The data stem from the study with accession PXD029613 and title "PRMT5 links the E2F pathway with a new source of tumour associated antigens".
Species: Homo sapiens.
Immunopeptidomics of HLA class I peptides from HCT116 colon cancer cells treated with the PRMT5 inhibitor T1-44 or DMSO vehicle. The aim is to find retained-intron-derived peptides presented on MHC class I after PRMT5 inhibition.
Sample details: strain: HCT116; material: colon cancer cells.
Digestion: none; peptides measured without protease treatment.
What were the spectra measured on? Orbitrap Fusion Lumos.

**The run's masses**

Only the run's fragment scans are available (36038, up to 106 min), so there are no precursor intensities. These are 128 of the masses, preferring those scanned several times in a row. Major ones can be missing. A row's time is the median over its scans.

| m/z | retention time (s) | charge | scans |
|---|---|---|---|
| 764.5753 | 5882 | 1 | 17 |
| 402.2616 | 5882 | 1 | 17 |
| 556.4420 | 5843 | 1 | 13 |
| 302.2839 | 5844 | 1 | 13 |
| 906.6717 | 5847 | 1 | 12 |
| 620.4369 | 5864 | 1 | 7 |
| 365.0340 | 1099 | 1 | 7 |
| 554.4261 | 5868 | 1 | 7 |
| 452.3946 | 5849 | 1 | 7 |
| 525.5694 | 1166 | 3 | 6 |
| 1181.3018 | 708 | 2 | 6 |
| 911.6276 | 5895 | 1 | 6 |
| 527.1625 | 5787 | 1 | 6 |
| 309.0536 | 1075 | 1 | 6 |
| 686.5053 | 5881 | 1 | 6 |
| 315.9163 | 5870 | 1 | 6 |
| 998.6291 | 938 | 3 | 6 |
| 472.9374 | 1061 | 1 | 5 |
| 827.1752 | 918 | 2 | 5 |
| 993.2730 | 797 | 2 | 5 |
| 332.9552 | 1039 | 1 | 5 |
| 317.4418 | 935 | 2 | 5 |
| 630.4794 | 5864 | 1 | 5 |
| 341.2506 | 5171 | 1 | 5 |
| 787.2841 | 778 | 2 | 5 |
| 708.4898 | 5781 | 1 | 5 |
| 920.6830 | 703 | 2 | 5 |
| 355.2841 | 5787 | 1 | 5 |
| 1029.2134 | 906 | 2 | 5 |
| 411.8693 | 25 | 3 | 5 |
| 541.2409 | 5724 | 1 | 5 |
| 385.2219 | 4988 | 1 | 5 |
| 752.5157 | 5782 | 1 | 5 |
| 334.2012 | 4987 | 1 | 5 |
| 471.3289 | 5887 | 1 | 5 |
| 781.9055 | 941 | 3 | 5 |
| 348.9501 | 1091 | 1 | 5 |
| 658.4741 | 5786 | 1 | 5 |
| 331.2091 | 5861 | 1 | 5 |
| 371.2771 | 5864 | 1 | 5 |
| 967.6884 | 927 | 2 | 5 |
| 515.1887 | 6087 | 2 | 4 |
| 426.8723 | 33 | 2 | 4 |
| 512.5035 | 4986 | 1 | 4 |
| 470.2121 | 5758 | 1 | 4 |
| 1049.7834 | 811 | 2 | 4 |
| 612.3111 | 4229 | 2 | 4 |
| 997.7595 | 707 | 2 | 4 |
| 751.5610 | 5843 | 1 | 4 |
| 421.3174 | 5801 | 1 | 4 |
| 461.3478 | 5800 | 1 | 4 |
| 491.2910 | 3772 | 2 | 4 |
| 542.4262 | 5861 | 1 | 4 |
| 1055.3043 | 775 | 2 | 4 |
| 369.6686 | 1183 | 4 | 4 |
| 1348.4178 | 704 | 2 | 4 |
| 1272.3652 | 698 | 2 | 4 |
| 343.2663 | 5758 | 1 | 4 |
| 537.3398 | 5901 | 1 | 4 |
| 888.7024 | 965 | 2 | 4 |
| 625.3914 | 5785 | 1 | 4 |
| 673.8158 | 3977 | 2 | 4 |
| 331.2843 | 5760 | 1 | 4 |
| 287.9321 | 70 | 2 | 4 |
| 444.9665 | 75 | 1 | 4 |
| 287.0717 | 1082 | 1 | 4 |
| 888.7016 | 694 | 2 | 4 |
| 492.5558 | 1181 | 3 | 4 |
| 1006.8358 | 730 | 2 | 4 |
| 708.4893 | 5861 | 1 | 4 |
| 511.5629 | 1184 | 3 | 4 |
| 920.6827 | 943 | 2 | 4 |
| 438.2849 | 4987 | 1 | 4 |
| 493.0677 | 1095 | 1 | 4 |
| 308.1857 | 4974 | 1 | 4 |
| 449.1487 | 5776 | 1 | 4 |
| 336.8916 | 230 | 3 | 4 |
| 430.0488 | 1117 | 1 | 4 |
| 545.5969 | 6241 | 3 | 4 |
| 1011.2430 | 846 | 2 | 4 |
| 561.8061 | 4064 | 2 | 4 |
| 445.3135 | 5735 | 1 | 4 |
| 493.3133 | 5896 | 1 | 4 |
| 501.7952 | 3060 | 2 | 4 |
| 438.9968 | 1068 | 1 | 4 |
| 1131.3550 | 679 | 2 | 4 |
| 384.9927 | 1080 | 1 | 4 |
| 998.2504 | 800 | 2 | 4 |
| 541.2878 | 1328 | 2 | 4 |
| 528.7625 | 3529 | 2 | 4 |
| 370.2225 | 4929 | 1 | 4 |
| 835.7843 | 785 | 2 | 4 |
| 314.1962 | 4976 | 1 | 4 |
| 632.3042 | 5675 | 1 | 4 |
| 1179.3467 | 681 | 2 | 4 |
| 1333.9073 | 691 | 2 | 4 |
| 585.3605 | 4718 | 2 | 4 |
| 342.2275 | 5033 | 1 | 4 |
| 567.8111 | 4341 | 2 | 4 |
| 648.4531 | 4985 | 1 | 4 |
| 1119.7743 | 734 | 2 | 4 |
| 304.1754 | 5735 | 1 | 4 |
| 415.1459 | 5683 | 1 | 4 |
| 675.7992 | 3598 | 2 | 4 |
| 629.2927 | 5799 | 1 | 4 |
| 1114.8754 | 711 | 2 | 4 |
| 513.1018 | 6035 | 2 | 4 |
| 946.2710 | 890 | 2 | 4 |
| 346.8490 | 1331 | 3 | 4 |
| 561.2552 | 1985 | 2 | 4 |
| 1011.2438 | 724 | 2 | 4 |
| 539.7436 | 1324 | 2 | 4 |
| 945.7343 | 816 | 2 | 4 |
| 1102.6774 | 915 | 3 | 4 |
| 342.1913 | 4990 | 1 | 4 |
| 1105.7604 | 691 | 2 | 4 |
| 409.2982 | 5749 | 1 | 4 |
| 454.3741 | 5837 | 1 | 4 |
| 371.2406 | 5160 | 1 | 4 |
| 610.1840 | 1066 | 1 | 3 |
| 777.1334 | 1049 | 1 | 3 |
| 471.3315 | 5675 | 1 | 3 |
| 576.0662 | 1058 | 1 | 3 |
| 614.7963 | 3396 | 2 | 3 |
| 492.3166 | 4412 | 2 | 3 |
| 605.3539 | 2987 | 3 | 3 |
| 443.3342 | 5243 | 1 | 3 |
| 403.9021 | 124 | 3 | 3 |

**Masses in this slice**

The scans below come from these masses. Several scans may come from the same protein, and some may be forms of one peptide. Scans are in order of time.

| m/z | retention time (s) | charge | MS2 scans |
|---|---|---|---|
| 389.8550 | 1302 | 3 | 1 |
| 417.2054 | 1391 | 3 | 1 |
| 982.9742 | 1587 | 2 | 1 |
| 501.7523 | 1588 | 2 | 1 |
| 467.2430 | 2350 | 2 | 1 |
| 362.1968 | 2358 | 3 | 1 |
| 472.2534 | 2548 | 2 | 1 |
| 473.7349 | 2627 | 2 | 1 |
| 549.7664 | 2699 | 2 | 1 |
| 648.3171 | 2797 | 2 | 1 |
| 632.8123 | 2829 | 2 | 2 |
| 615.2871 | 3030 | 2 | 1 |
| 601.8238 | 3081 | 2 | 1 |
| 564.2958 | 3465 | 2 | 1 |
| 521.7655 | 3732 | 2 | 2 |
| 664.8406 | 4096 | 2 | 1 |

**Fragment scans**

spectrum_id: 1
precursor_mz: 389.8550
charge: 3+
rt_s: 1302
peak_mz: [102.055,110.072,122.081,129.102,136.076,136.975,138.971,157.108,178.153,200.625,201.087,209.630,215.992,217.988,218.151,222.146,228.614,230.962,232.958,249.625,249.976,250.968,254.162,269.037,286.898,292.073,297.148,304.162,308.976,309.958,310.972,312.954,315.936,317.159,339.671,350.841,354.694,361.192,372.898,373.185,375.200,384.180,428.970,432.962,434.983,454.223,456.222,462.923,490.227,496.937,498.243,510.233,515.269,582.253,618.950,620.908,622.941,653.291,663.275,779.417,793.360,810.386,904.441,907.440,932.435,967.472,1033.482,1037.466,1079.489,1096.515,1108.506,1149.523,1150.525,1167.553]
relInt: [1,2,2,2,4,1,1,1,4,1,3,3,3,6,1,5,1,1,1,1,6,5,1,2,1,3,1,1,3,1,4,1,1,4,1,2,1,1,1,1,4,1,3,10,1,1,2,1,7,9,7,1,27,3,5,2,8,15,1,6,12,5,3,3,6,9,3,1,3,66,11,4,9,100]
Peptide matches:
* RRSDYDREA	99%
From: Reticulocalbin-2 (RCN2, Q14257)
Fragment annotation:
ion	m/z
p	1167.55
b4	515.27
y5	653.29
b6	793.36
y4	490.23
b4-NH3	498.24
b7-NH3	932.44
y3	375.20
imm(Y)	136.08
y2-H2O	201.09
p-NH3^3+	384.18
imm(E)	102.06
b2^2+	157.11
b4-NH3^2+	249.63
b5^2+	339.67
b3^2+	200.63

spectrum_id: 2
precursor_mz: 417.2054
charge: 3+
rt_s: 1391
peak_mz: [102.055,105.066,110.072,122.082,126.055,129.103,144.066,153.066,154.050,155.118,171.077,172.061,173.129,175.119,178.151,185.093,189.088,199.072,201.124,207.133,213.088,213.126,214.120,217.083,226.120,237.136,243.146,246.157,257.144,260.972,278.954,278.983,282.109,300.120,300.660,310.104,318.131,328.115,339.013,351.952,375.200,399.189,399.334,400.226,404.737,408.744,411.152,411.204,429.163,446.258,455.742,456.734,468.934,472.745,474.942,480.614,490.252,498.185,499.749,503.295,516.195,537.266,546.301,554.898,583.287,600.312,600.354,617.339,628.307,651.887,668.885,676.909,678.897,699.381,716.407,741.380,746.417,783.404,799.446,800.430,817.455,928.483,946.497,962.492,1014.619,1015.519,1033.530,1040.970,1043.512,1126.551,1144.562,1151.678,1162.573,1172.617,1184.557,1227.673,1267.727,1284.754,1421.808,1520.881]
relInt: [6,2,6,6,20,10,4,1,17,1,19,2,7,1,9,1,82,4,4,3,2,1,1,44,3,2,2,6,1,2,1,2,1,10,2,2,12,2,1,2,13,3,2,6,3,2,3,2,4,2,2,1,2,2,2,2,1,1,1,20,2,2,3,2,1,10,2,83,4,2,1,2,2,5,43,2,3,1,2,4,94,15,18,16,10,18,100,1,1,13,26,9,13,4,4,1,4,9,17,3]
Peptide matches:
* SESETVNKERA	99%
From: Ankyrin repeat and LEM domain-containing protein 2 (ANKLE2, Q86XL3)
Fragment annotation:
ion	m/z
y9	1033.53
y7	817.46
y5	617.34
a2	189.09
b2	217.08
y6	716.41
y10-H2O	1144.56
y4	503.30
y9-H2O	1015.52
y8	946.50
y8-H2O	928.48
y10	1162.57
y3	375.20
internal SET	318.13
internal SET-H2O	300.12
y5-NH3	600.31
internal TV-CO	173.13
y7-H2O^2+	400.23
imm(E)	102.06
y2	246.16
y6-NH3	699.38
y7-NH3	800.43
b2-H2O	199.07
internal TV	201.12
y5-NH3^2+	300.66
p-H2O^3+	411.20
y7-H2O	799.45
y4-H2O^2+	243.15
b5-H2O	516.20
internal VN	214.12

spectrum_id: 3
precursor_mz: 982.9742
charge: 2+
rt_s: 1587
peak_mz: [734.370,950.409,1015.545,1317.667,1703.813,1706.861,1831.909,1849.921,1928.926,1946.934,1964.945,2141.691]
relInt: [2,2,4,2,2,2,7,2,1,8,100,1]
Peptide matches:
* (+42.01)-SESSSKSSQPLASKQEKD	90%
From: High mobility group protein HMG-I/HMG-Y (HMGA1, P17096)
Fragment annotation:
ion	m/z
p	1964.95
b17	1831.91
y9	1015.55
y12	1317.67
b16	1703.81
y6	734.37
b9	950.41
y16	1706.86

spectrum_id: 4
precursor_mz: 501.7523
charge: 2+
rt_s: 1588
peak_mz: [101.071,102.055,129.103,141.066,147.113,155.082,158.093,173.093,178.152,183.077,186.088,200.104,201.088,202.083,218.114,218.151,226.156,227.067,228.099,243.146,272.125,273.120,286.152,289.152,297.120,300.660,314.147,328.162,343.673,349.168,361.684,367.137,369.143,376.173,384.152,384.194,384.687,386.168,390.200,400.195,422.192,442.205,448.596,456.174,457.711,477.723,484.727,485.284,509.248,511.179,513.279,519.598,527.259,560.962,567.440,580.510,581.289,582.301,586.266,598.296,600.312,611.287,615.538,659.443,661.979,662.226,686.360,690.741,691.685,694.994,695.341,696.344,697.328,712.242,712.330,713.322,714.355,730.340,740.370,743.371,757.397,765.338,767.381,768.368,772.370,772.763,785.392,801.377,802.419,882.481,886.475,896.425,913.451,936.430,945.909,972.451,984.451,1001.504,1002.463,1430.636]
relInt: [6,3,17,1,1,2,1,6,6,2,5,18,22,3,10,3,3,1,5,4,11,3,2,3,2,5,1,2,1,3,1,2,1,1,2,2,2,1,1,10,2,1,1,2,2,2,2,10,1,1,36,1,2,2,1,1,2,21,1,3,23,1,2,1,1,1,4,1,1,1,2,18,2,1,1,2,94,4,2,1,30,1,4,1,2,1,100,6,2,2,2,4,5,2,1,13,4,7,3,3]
Peptide matches:
* RENISNAQA	99%
From: RNA-binding protein FXR2 (FXR2, P51116)
Fragment annotation:
ion	m/z
b7	785.39
b6	714.36
b4	513.28
a7	757.40
b5	600.31
y2-NH3	201.09
b5-H2O	582.30
y2-H2O	200.10
b6-H2O	696.34
y3-NH3	272.13
b3	400.20
a4	485.28
y2	218.11
imm(Q)	101.07
b8	913.45
b5^2+	300.66
internal NA	186.09
a6	686.36
b8-NH3	896.43
b7-H2O	767.38
internal SNA	273.12
imm(E)	102.06
internal SN	202.08
b6-NH3^2+	349.17
y3	289.15
b7-NH3^2+	384.69
b6-NH3	697.33
b2	286.15
b7-H2O^2+	384.19
y4-NH3	386.17
internal NAQ	314.15
b7-NH3	768.37
internal NA-CO	158.09

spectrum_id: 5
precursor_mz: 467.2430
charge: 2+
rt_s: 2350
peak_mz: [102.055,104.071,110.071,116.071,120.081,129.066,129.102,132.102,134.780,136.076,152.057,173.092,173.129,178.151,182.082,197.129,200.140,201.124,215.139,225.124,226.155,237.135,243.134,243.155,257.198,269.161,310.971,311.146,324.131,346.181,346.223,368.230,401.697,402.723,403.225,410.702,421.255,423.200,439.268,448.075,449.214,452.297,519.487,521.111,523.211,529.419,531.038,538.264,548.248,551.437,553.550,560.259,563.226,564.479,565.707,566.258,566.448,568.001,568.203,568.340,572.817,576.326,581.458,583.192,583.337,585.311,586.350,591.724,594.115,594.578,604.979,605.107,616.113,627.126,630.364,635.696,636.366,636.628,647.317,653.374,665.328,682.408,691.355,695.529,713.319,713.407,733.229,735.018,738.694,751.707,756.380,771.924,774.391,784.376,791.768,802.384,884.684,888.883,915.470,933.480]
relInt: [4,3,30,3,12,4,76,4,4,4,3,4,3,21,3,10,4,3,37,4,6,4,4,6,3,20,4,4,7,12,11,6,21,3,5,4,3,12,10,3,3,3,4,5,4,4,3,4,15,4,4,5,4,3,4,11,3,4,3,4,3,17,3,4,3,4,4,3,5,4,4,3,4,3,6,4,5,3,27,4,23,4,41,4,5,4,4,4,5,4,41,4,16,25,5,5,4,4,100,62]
Peptide matches:
* EIDHAVHL	99%
From: Methionine aminopeptidase 1 (METAP1, P53582)
Fragment annotation:
ion	m/z
p	933.48
y6	691.36
a2	215.14
imm(H)	110.07
b6-H2O	647.32
b7-H2O	784.38
b6	665.33
b7^2+	401.70
y2	269.16
y5	576.33
a7	774.39
b5-H2O	548.25
y6^2+	346.18
internal DHAV	423.20
b5	566.26
y4	439.27
internal DHA	324.13
y3	368.23
b7	802.38
b2-H2O	225.12
a1	102.06
a5	538.26
y1	132.10
b2	243.13
y7^2+	402.72
y4-H2O	421.26

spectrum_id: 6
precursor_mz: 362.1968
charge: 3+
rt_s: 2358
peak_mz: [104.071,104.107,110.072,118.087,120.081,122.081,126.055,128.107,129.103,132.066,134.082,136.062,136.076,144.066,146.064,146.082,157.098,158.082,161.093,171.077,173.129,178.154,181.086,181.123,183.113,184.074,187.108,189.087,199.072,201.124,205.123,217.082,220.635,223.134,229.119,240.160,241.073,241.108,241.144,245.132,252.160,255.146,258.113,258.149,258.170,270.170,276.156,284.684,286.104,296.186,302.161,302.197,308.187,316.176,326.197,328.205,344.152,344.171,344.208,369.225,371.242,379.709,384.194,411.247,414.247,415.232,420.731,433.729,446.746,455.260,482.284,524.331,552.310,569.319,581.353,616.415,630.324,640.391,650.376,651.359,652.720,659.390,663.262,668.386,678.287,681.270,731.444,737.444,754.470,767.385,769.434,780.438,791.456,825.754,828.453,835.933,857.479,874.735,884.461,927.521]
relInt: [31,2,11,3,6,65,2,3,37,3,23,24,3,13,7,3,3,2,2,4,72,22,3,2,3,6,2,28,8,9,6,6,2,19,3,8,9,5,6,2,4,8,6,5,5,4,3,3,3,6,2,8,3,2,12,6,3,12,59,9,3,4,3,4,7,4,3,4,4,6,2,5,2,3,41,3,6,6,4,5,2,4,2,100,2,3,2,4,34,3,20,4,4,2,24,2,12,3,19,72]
Peptide matches:
* SLDTSGLRHV	99%
From: Major centromere autoantigen B (CENPB, P07199)
Fragment annotation:
ion	m/z
y6	668.39
a2	173.13
y5	581.35
y7	769.43
y8	884.46
imm(H)	110.07
b2	201.12
y2	255.15
internal SGLR	414.25
y4	524.33
y6-NH3	651.36
y6-H2O	650.38
y3	411.25
y8-H2O^2+	433.73
y1	118.09
b2-H2O	183.11

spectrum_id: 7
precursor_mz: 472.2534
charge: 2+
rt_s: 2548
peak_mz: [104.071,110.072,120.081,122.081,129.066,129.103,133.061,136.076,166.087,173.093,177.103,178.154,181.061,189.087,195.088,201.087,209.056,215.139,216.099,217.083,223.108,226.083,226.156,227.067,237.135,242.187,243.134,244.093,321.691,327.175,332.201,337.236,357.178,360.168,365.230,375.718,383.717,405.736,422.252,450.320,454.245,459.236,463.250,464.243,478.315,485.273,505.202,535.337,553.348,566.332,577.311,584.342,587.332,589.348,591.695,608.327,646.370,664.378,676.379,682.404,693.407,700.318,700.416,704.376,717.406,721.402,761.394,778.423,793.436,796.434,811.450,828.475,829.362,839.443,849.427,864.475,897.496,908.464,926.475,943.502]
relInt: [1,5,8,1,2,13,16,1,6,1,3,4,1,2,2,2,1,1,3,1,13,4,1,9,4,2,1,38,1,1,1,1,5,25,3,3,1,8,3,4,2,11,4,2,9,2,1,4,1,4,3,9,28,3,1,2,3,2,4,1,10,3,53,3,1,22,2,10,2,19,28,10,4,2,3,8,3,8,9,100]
Peptide matches:
* DQLKVHGF	99%
From: Eukaryotic translation initiation factor 1 (EIF1, P41567)
Fragment annotation:
ion	m/z
p	943.50
y6	700.42
b2	244.09
y5	587.33
y7-NH3	811.45
y3	360.17
b6	721.40
y2	223.11
y4	459.24
a6	693.41
y7	828.48
b7	778.42
b2-NH3	227.07
b5	584.34
internal LKVH	478.32
imm(F)	120.08
y1	166.09
imm(H)	110.07
b3	357.18
p-H2O^2+	463.25
b5-H2O	566.33
internal VH	237.14
b2-H2O	226.08
internal KVHG	422.25
a2	216.10
b6-NH3	704.38
internal KVH	365.23
internal HG	195.09
internal LK	242.19
b7-NH3	761.39
b4	485.27

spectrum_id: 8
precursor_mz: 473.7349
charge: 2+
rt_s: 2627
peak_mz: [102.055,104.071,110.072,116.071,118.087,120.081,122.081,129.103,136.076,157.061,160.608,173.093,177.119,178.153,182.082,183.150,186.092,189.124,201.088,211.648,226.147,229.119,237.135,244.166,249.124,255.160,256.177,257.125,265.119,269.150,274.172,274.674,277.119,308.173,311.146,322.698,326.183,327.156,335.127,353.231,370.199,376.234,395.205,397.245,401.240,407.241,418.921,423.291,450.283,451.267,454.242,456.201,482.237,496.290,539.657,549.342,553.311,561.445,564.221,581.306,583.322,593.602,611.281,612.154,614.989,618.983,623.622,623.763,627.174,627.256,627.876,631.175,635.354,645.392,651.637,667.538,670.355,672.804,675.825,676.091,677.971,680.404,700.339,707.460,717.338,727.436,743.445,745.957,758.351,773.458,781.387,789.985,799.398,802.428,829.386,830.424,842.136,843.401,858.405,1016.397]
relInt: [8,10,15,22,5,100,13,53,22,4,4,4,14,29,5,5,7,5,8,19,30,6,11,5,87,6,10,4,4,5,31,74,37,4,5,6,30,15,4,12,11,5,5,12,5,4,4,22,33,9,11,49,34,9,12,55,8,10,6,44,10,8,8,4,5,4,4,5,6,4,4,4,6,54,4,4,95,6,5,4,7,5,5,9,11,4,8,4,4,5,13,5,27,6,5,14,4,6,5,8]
Peptide matches:
* FESSGIHVA	99%
From: Multifunctional protein CAD (CAD, P27708)
Fragment annotation:
ion	m/z
imm(F)	120.08
y7	670.36
a2	249.12
b2	277.12
y3	326.18
y8	799.40
imm(H)	110.07
y8-H2O	781.39
y6	583.32
y5	496.29
imm(E)	102.06
internal SGIH	395.21
y2	189.12
b7	758.35
internal GIHV	407.24
y3-H2O	308.17

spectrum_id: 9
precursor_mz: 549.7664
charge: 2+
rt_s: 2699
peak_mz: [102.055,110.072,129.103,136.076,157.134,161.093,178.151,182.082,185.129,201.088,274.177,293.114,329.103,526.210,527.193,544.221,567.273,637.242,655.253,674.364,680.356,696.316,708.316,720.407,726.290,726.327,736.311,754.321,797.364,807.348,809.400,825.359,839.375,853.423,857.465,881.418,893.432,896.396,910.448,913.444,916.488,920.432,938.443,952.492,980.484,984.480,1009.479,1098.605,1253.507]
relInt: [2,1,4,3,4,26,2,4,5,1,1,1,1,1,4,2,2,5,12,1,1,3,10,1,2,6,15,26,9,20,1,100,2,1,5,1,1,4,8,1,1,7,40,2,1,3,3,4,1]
Peptide matches:
* EEMHQVAIAA	99%
From: Nuclear pore complex protein Nup85 (NUP85, Q9BW27)
Fragment annotation:
ion	m/z
b7	825.36
b8	938.44
y2	161.09
b6	754.32
b7-H2O	807.35
b6-H2O	736.31
b5	655.25
a7	797.36
a8	910.45
b8-H2O	920.43
a6	726.33
internal AI	185.13
b5-H2O	637.24
b4	527.19
internal AI-CO	157.13
b9	1009.48
a1	102.06
y3	274.18
internal EMHQ	526.21
imm(H)	110.07

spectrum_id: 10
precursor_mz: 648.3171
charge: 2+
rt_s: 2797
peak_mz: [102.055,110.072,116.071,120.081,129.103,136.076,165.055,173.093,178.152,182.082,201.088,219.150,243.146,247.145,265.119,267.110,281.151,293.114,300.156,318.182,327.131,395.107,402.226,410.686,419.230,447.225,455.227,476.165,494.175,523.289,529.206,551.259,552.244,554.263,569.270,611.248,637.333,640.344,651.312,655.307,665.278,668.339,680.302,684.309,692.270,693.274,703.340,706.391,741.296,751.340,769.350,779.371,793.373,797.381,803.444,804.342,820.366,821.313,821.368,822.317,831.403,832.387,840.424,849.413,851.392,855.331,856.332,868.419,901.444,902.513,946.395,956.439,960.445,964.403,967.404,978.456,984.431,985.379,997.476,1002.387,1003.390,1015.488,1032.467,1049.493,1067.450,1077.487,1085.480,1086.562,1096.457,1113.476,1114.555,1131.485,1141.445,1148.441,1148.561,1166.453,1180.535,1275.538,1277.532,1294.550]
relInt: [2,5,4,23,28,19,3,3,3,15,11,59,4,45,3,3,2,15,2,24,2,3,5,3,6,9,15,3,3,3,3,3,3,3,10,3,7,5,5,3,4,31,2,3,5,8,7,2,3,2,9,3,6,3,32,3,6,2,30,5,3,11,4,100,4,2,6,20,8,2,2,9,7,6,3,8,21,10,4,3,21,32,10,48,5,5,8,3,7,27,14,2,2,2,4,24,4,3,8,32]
Peptide matches:
* FVAEPDNKNVY	99%
From: Dolichyl-diphosphooligosaccharide--protein glycosyltransferase subunit 2 (RPN2, P04844)
Fragment annotation:
ion	m/z
y7	849.41
a2	219.15
y9	1049.49
b2	247.15
b9	1015.49
internal PDNKNV	668.34
b3	318.18
imm(F)	120.08
imm(Y)	136.08
y1	182.08
internal PDNK	455.23
b10	1114.56
internal AE	201.09
y7-NH3	832.39
internal PDNKN	569.27
y9-NH3	1032.47
b4	447.23
b8	901.44
y8	978.46
y8-H2O	960.45
y5	637.33
a4	419.23
b9-H2O	997.48
internal NK	243.15
y10	1148.56
a10	1086.56
y7-H2O	831.40
y4	523.29
internal AE-CO	173.09
internal VAE	300.16
imm(E)	102.06
y2	281.15
internal PDN	327.13
Looks chimeric with: KYFDEHYEY/2 at m/z 647.27, with b4 554.26, y4 611.25, b6 820.37, y7 1002.39

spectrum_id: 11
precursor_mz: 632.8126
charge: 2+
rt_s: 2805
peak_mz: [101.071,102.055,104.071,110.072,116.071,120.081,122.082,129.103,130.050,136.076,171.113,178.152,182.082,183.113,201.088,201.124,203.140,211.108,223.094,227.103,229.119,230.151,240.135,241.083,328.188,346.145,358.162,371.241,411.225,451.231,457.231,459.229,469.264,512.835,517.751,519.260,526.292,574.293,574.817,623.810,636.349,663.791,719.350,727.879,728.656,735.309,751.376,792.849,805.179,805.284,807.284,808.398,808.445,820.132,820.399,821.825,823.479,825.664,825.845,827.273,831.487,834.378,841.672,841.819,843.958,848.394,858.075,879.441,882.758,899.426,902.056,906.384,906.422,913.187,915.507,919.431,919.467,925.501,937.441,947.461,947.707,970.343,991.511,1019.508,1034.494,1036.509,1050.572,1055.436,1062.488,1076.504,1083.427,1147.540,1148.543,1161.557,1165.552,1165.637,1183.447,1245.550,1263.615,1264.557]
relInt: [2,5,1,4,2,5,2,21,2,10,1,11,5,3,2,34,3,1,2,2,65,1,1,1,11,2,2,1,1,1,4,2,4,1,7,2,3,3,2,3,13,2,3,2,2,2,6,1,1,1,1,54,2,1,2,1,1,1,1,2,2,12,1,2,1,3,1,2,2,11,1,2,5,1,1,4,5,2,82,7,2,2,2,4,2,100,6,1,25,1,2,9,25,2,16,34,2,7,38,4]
Peptide matches:
* VEVEGDNRYIA	99%
From: Dolichyl-diphosphooligosaccharide--protein glycosyltransferase subunit 2 (RPN2, P04844)
Fragment annotation:
ion	m/z
y9	1036.51
y8	937.44
b2	229.12
y7	808.40
a2	201.12
b9	1062.49
y10	1165.55
y5	636.35
b8	899.43
b3	328.19
imm(Y)	136.08
y10-H2O	1147.54
y6	751.38
imm(E)	102.06
y8-H2O	919.43
b4	457.23
p-H2O^2+	623.81
y2	203.14
a9	1034.49
internal EVE	358.16
b2-H2O	211.11

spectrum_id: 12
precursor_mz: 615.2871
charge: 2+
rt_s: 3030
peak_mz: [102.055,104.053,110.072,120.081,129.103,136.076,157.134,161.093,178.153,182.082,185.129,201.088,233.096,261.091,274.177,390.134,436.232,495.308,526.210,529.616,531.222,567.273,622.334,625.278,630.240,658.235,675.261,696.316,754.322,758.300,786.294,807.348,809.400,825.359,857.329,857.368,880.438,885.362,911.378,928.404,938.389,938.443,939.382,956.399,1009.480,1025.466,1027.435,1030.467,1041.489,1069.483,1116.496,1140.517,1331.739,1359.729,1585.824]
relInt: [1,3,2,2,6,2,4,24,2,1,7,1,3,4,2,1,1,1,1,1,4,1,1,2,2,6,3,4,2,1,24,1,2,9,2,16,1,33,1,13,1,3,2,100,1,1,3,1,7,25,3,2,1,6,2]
Compared with scan 9, this peptide measures about 131.04 Da heavier. The peaks in common include that scan's y2 and y3. Moved by the same mass: scan 9's b4 to 658.24 (b5 here), b5 to 786.29 (b6 here), b6 to 885.36 (b7 here), b7 to 956.40 (b8 here), b8 to 1069.48 (b9 here).
Peptide matches:
* MEEMHQVAIAA	99%
From: Nuclear pore complex protein Nup85 (NUP85, Q9BW27)
Fragment annotation:
ion	m/z
b8	956.40
b7	885.36
b9	1069.48
y2	161.09
b6	786.29
a7	857.37
a8	928.40
a9	1041.49
internal AI	185.13
b5	658.24
b2	261.09
internal AI-CO	157.13
imm(M)	104.05
a2	233.10
y3	274.18
imm(H)	110.07
a5	630.24
b10	1140.52
a6	758.30
internal HQVA	436.23
internal EMHQ	526.21
b3	390.13
imm(E)	102.06
b8-H2O	938.39

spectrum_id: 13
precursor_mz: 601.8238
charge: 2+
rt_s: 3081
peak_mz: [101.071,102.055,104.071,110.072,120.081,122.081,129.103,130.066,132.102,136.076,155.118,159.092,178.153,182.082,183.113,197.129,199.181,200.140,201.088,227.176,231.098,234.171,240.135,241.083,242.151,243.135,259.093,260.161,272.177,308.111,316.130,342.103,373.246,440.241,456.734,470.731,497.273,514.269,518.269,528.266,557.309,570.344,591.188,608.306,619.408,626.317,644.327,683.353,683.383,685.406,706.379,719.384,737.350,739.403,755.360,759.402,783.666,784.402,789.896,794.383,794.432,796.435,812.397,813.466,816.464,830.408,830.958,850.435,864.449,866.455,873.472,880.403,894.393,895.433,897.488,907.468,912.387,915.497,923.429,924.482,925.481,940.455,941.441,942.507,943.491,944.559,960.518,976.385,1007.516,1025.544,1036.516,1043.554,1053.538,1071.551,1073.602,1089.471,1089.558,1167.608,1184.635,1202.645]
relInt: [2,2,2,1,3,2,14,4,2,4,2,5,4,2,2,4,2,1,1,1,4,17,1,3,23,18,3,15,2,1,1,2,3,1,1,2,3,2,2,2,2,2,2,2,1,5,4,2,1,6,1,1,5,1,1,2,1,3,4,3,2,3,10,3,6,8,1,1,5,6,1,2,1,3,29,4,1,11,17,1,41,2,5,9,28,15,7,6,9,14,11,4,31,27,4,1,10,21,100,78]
Peptide matches:
* EEKKEWIQI	99%
From: FYVE, RhoGEF and PH domain-containing protein 3 (FGD3, Q5JSP0)
Fragment annotation:
ion	m/z
p	1202.65
b7-H2O	925.48
b8-H2O	1053.54
b7	943.49
b8	1071.55
y2-H2O	242.15
y2-NH3	243.14
y2	260.16
y7	944.56
a7	915.50
b6-H2O	812.40
b6	830.41
y6	816.46
b5-H2O	626.32
imm(W)	159.09
a8	1043.55
y8	1073.60
a2	231.10
b5	644.33
b4-H2O	497.27
b2	259.09
b2-H2O	241.08
y3	373.25
y1	132.10
imm(Q)	101.07
a1	102.06
internal KEWI	557.31

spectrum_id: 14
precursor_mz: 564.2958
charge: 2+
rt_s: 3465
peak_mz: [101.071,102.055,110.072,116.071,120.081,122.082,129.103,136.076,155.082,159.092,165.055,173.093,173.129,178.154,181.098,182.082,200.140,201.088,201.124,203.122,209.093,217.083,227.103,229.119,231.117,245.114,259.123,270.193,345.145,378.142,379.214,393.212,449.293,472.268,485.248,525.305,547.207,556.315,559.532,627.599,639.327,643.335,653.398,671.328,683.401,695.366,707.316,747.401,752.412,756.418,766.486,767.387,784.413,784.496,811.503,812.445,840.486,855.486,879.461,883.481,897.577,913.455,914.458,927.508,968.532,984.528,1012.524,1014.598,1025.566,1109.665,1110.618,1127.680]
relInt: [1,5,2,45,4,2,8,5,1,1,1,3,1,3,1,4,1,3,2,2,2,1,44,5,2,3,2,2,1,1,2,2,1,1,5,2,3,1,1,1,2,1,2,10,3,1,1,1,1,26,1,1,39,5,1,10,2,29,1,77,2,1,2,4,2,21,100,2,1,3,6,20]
Peptide matches:
* AEQRWLVEP	99%
From: Endonuclease domain-containing 1 protein (ENDOD1, O94919)
Fragment annotation:
ion	m/z
b8	1012.52
b7	883.48
y1	116.07
y2-H2O	227.10
b6	784.41
a7	855.49
a6	756.42
a8	984.53
b5	671.33
b4	485.25
imm(E)	102.06
internal VE	229.12
y7	927.51
a2	173.09
b2	201.09
y2	245.11
internal VE-CO	201.12
b6-NH3	767.39
a5	643.34
imm(Q)	101.07
imm(W)	159.09

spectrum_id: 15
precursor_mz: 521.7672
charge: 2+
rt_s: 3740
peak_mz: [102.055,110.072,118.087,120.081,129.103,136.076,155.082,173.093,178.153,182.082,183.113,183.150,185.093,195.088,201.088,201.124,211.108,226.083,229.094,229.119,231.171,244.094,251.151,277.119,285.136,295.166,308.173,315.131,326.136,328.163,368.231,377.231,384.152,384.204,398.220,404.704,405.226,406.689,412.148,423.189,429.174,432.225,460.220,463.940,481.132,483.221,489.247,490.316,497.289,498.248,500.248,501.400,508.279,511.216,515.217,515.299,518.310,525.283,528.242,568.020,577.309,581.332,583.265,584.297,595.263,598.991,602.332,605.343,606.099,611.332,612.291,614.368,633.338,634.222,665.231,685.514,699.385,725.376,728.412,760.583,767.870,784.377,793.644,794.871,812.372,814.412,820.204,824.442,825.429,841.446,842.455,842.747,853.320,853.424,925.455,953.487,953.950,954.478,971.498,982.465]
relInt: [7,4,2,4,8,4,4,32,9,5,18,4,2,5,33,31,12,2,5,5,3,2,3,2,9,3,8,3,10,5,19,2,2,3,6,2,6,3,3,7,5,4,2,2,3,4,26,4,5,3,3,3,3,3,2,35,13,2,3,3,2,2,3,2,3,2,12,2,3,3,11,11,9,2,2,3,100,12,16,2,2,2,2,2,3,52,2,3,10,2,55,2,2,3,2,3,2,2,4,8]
Peptide matches:
* AENNVFHLV	99%
From: Probable RNA polymerase II nuclear localization protein SLC7A6OS (SLC7A6OS, Q96CW6)
Fragment annotation:
ion	m/z
y7	842.46
y4	515.30
b2	201.09
a2	173.09
y3	368.23
y6	728.41
y5	614.37
y7-NH3	825.43
imm(E)	102.06
internal FHL	398.22
b4	429.17
y4-H2O	497.29
internal NNV	328.16
y8	971.50
imm(F)	120.08
imm(H)	110.07
b4-NH3	412.15
b5	528.24
y2	231.17
internal VFH	384.20
internal NVFH	498.25
b7	812.37
b3	315.13
a5	500.25
y8-H2O	953.49
b7^2+	406.69
b5-NH3	511.22
b8	925.46
a7	784.38
y1	118.09
y8-NH3	954.48
Looks chimeric with: EVDPIGHLY/2 at m/z 521.76, with y1 182.08, b2 229.12, y2 295.17, y3 432.23, y4 489.25, y5 602.33, y6 699.39, y7 814.41

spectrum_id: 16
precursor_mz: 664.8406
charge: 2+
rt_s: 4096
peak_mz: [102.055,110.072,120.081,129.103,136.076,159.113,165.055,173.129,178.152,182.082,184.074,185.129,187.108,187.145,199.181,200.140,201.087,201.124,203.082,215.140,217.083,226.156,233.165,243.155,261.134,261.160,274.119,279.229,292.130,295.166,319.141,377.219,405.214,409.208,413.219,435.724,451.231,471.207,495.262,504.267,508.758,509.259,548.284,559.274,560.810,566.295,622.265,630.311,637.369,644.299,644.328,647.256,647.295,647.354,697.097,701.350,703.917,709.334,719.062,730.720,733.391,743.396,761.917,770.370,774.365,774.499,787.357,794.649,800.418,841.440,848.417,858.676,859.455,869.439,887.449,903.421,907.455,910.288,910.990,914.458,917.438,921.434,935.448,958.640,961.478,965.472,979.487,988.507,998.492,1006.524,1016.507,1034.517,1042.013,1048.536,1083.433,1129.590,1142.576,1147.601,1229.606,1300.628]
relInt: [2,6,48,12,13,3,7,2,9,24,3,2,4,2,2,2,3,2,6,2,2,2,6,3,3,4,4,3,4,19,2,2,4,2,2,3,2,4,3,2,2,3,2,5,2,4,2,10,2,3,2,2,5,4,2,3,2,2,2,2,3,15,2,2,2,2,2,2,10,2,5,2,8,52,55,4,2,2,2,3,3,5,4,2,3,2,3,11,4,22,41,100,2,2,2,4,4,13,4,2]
Peptide matches:
* VSDKEALGSFIY	99%
From: Integral membrane protein 2C (ITM2C, Q9NQX7)
Fragment annotation:
ion	m/z
b10	1034.52
b9	887.45
b9-H2O	869.44
imm(F)	120.08
b10-H2O	1016.51
y1	182.08
a10	1006.52
y2	295.17
b7	743.40
b11	1147.60
imm(Y)	136.08
b6	630.31
b8	800.42
a9	859.46
internal FI-CO	233.17
b5	559.27
internal LGSF	405.21
internal FI	261.16
internal GSF-H2O	274.12
y10	1142.58
b11-H2O	1129.59
y11	1229.61
b2	187.11
internal GSF	292.13
a2	159.11
internal EA	201.09
b10-H2O^2+	508.76
internal AL	185.13
imm(E)	102.06

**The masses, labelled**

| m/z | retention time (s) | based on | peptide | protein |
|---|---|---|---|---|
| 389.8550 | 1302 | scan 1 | RRSDYDREA | RCN2 |
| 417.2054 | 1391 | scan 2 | SESETVNKERA | ANKLE2 |
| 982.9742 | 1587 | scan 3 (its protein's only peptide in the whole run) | (+42.01)-SESSSKSSQPLASKQEKD | HMGA1 (rests on one peptide) |
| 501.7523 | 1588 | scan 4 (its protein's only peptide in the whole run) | RENISNAQA | FXR2 (rests on one peptide) |
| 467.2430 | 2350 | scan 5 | EIDHAVHL | METAP1 |
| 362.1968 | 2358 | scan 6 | SLDTSGLRHV | CENPB |
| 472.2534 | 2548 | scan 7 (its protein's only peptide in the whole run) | DQLKVHGF | EIF1 (rests on one peptide) |
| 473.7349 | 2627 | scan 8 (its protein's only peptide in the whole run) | FESSGIHVA | CAD (rests on one peptide) |
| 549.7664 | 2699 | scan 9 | EEMHQVAIAA | NUP85 |
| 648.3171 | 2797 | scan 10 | FVAEPDNKNVY | RPN2 |
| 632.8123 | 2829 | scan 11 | VEVEGDNRYIA | RPN2 |
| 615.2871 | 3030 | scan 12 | MEEMHQVAIAA | NUP85 |
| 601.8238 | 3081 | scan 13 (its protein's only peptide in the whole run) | EEKKEWIQI | FGD3 (rests on one peptide) |
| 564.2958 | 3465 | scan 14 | AEQRWLVEP | ENDOD1 |
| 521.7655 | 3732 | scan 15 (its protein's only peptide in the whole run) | AENNVFHLV | SLC7A6OS (rests on one peptide) |
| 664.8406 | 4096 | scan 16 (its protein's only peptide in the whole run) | VSDKEALGSFIY | ITM2C (rests on one peptide) |

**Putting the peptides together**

- Scans 9 and 12: 2 peptides of Nuclear pore complex protein Nup85 (NUP85, Q9BW27). These scans cover residues 113-123 of its 656 residues.
- Scans 10 and 11: 2 peptides of Dolichyl-diphosphooligosaccharide--protein glycosyltransferase subunit 2 (RPN2, P04844). These scans cover residues 350-360 and 449-459 of its 631 residues.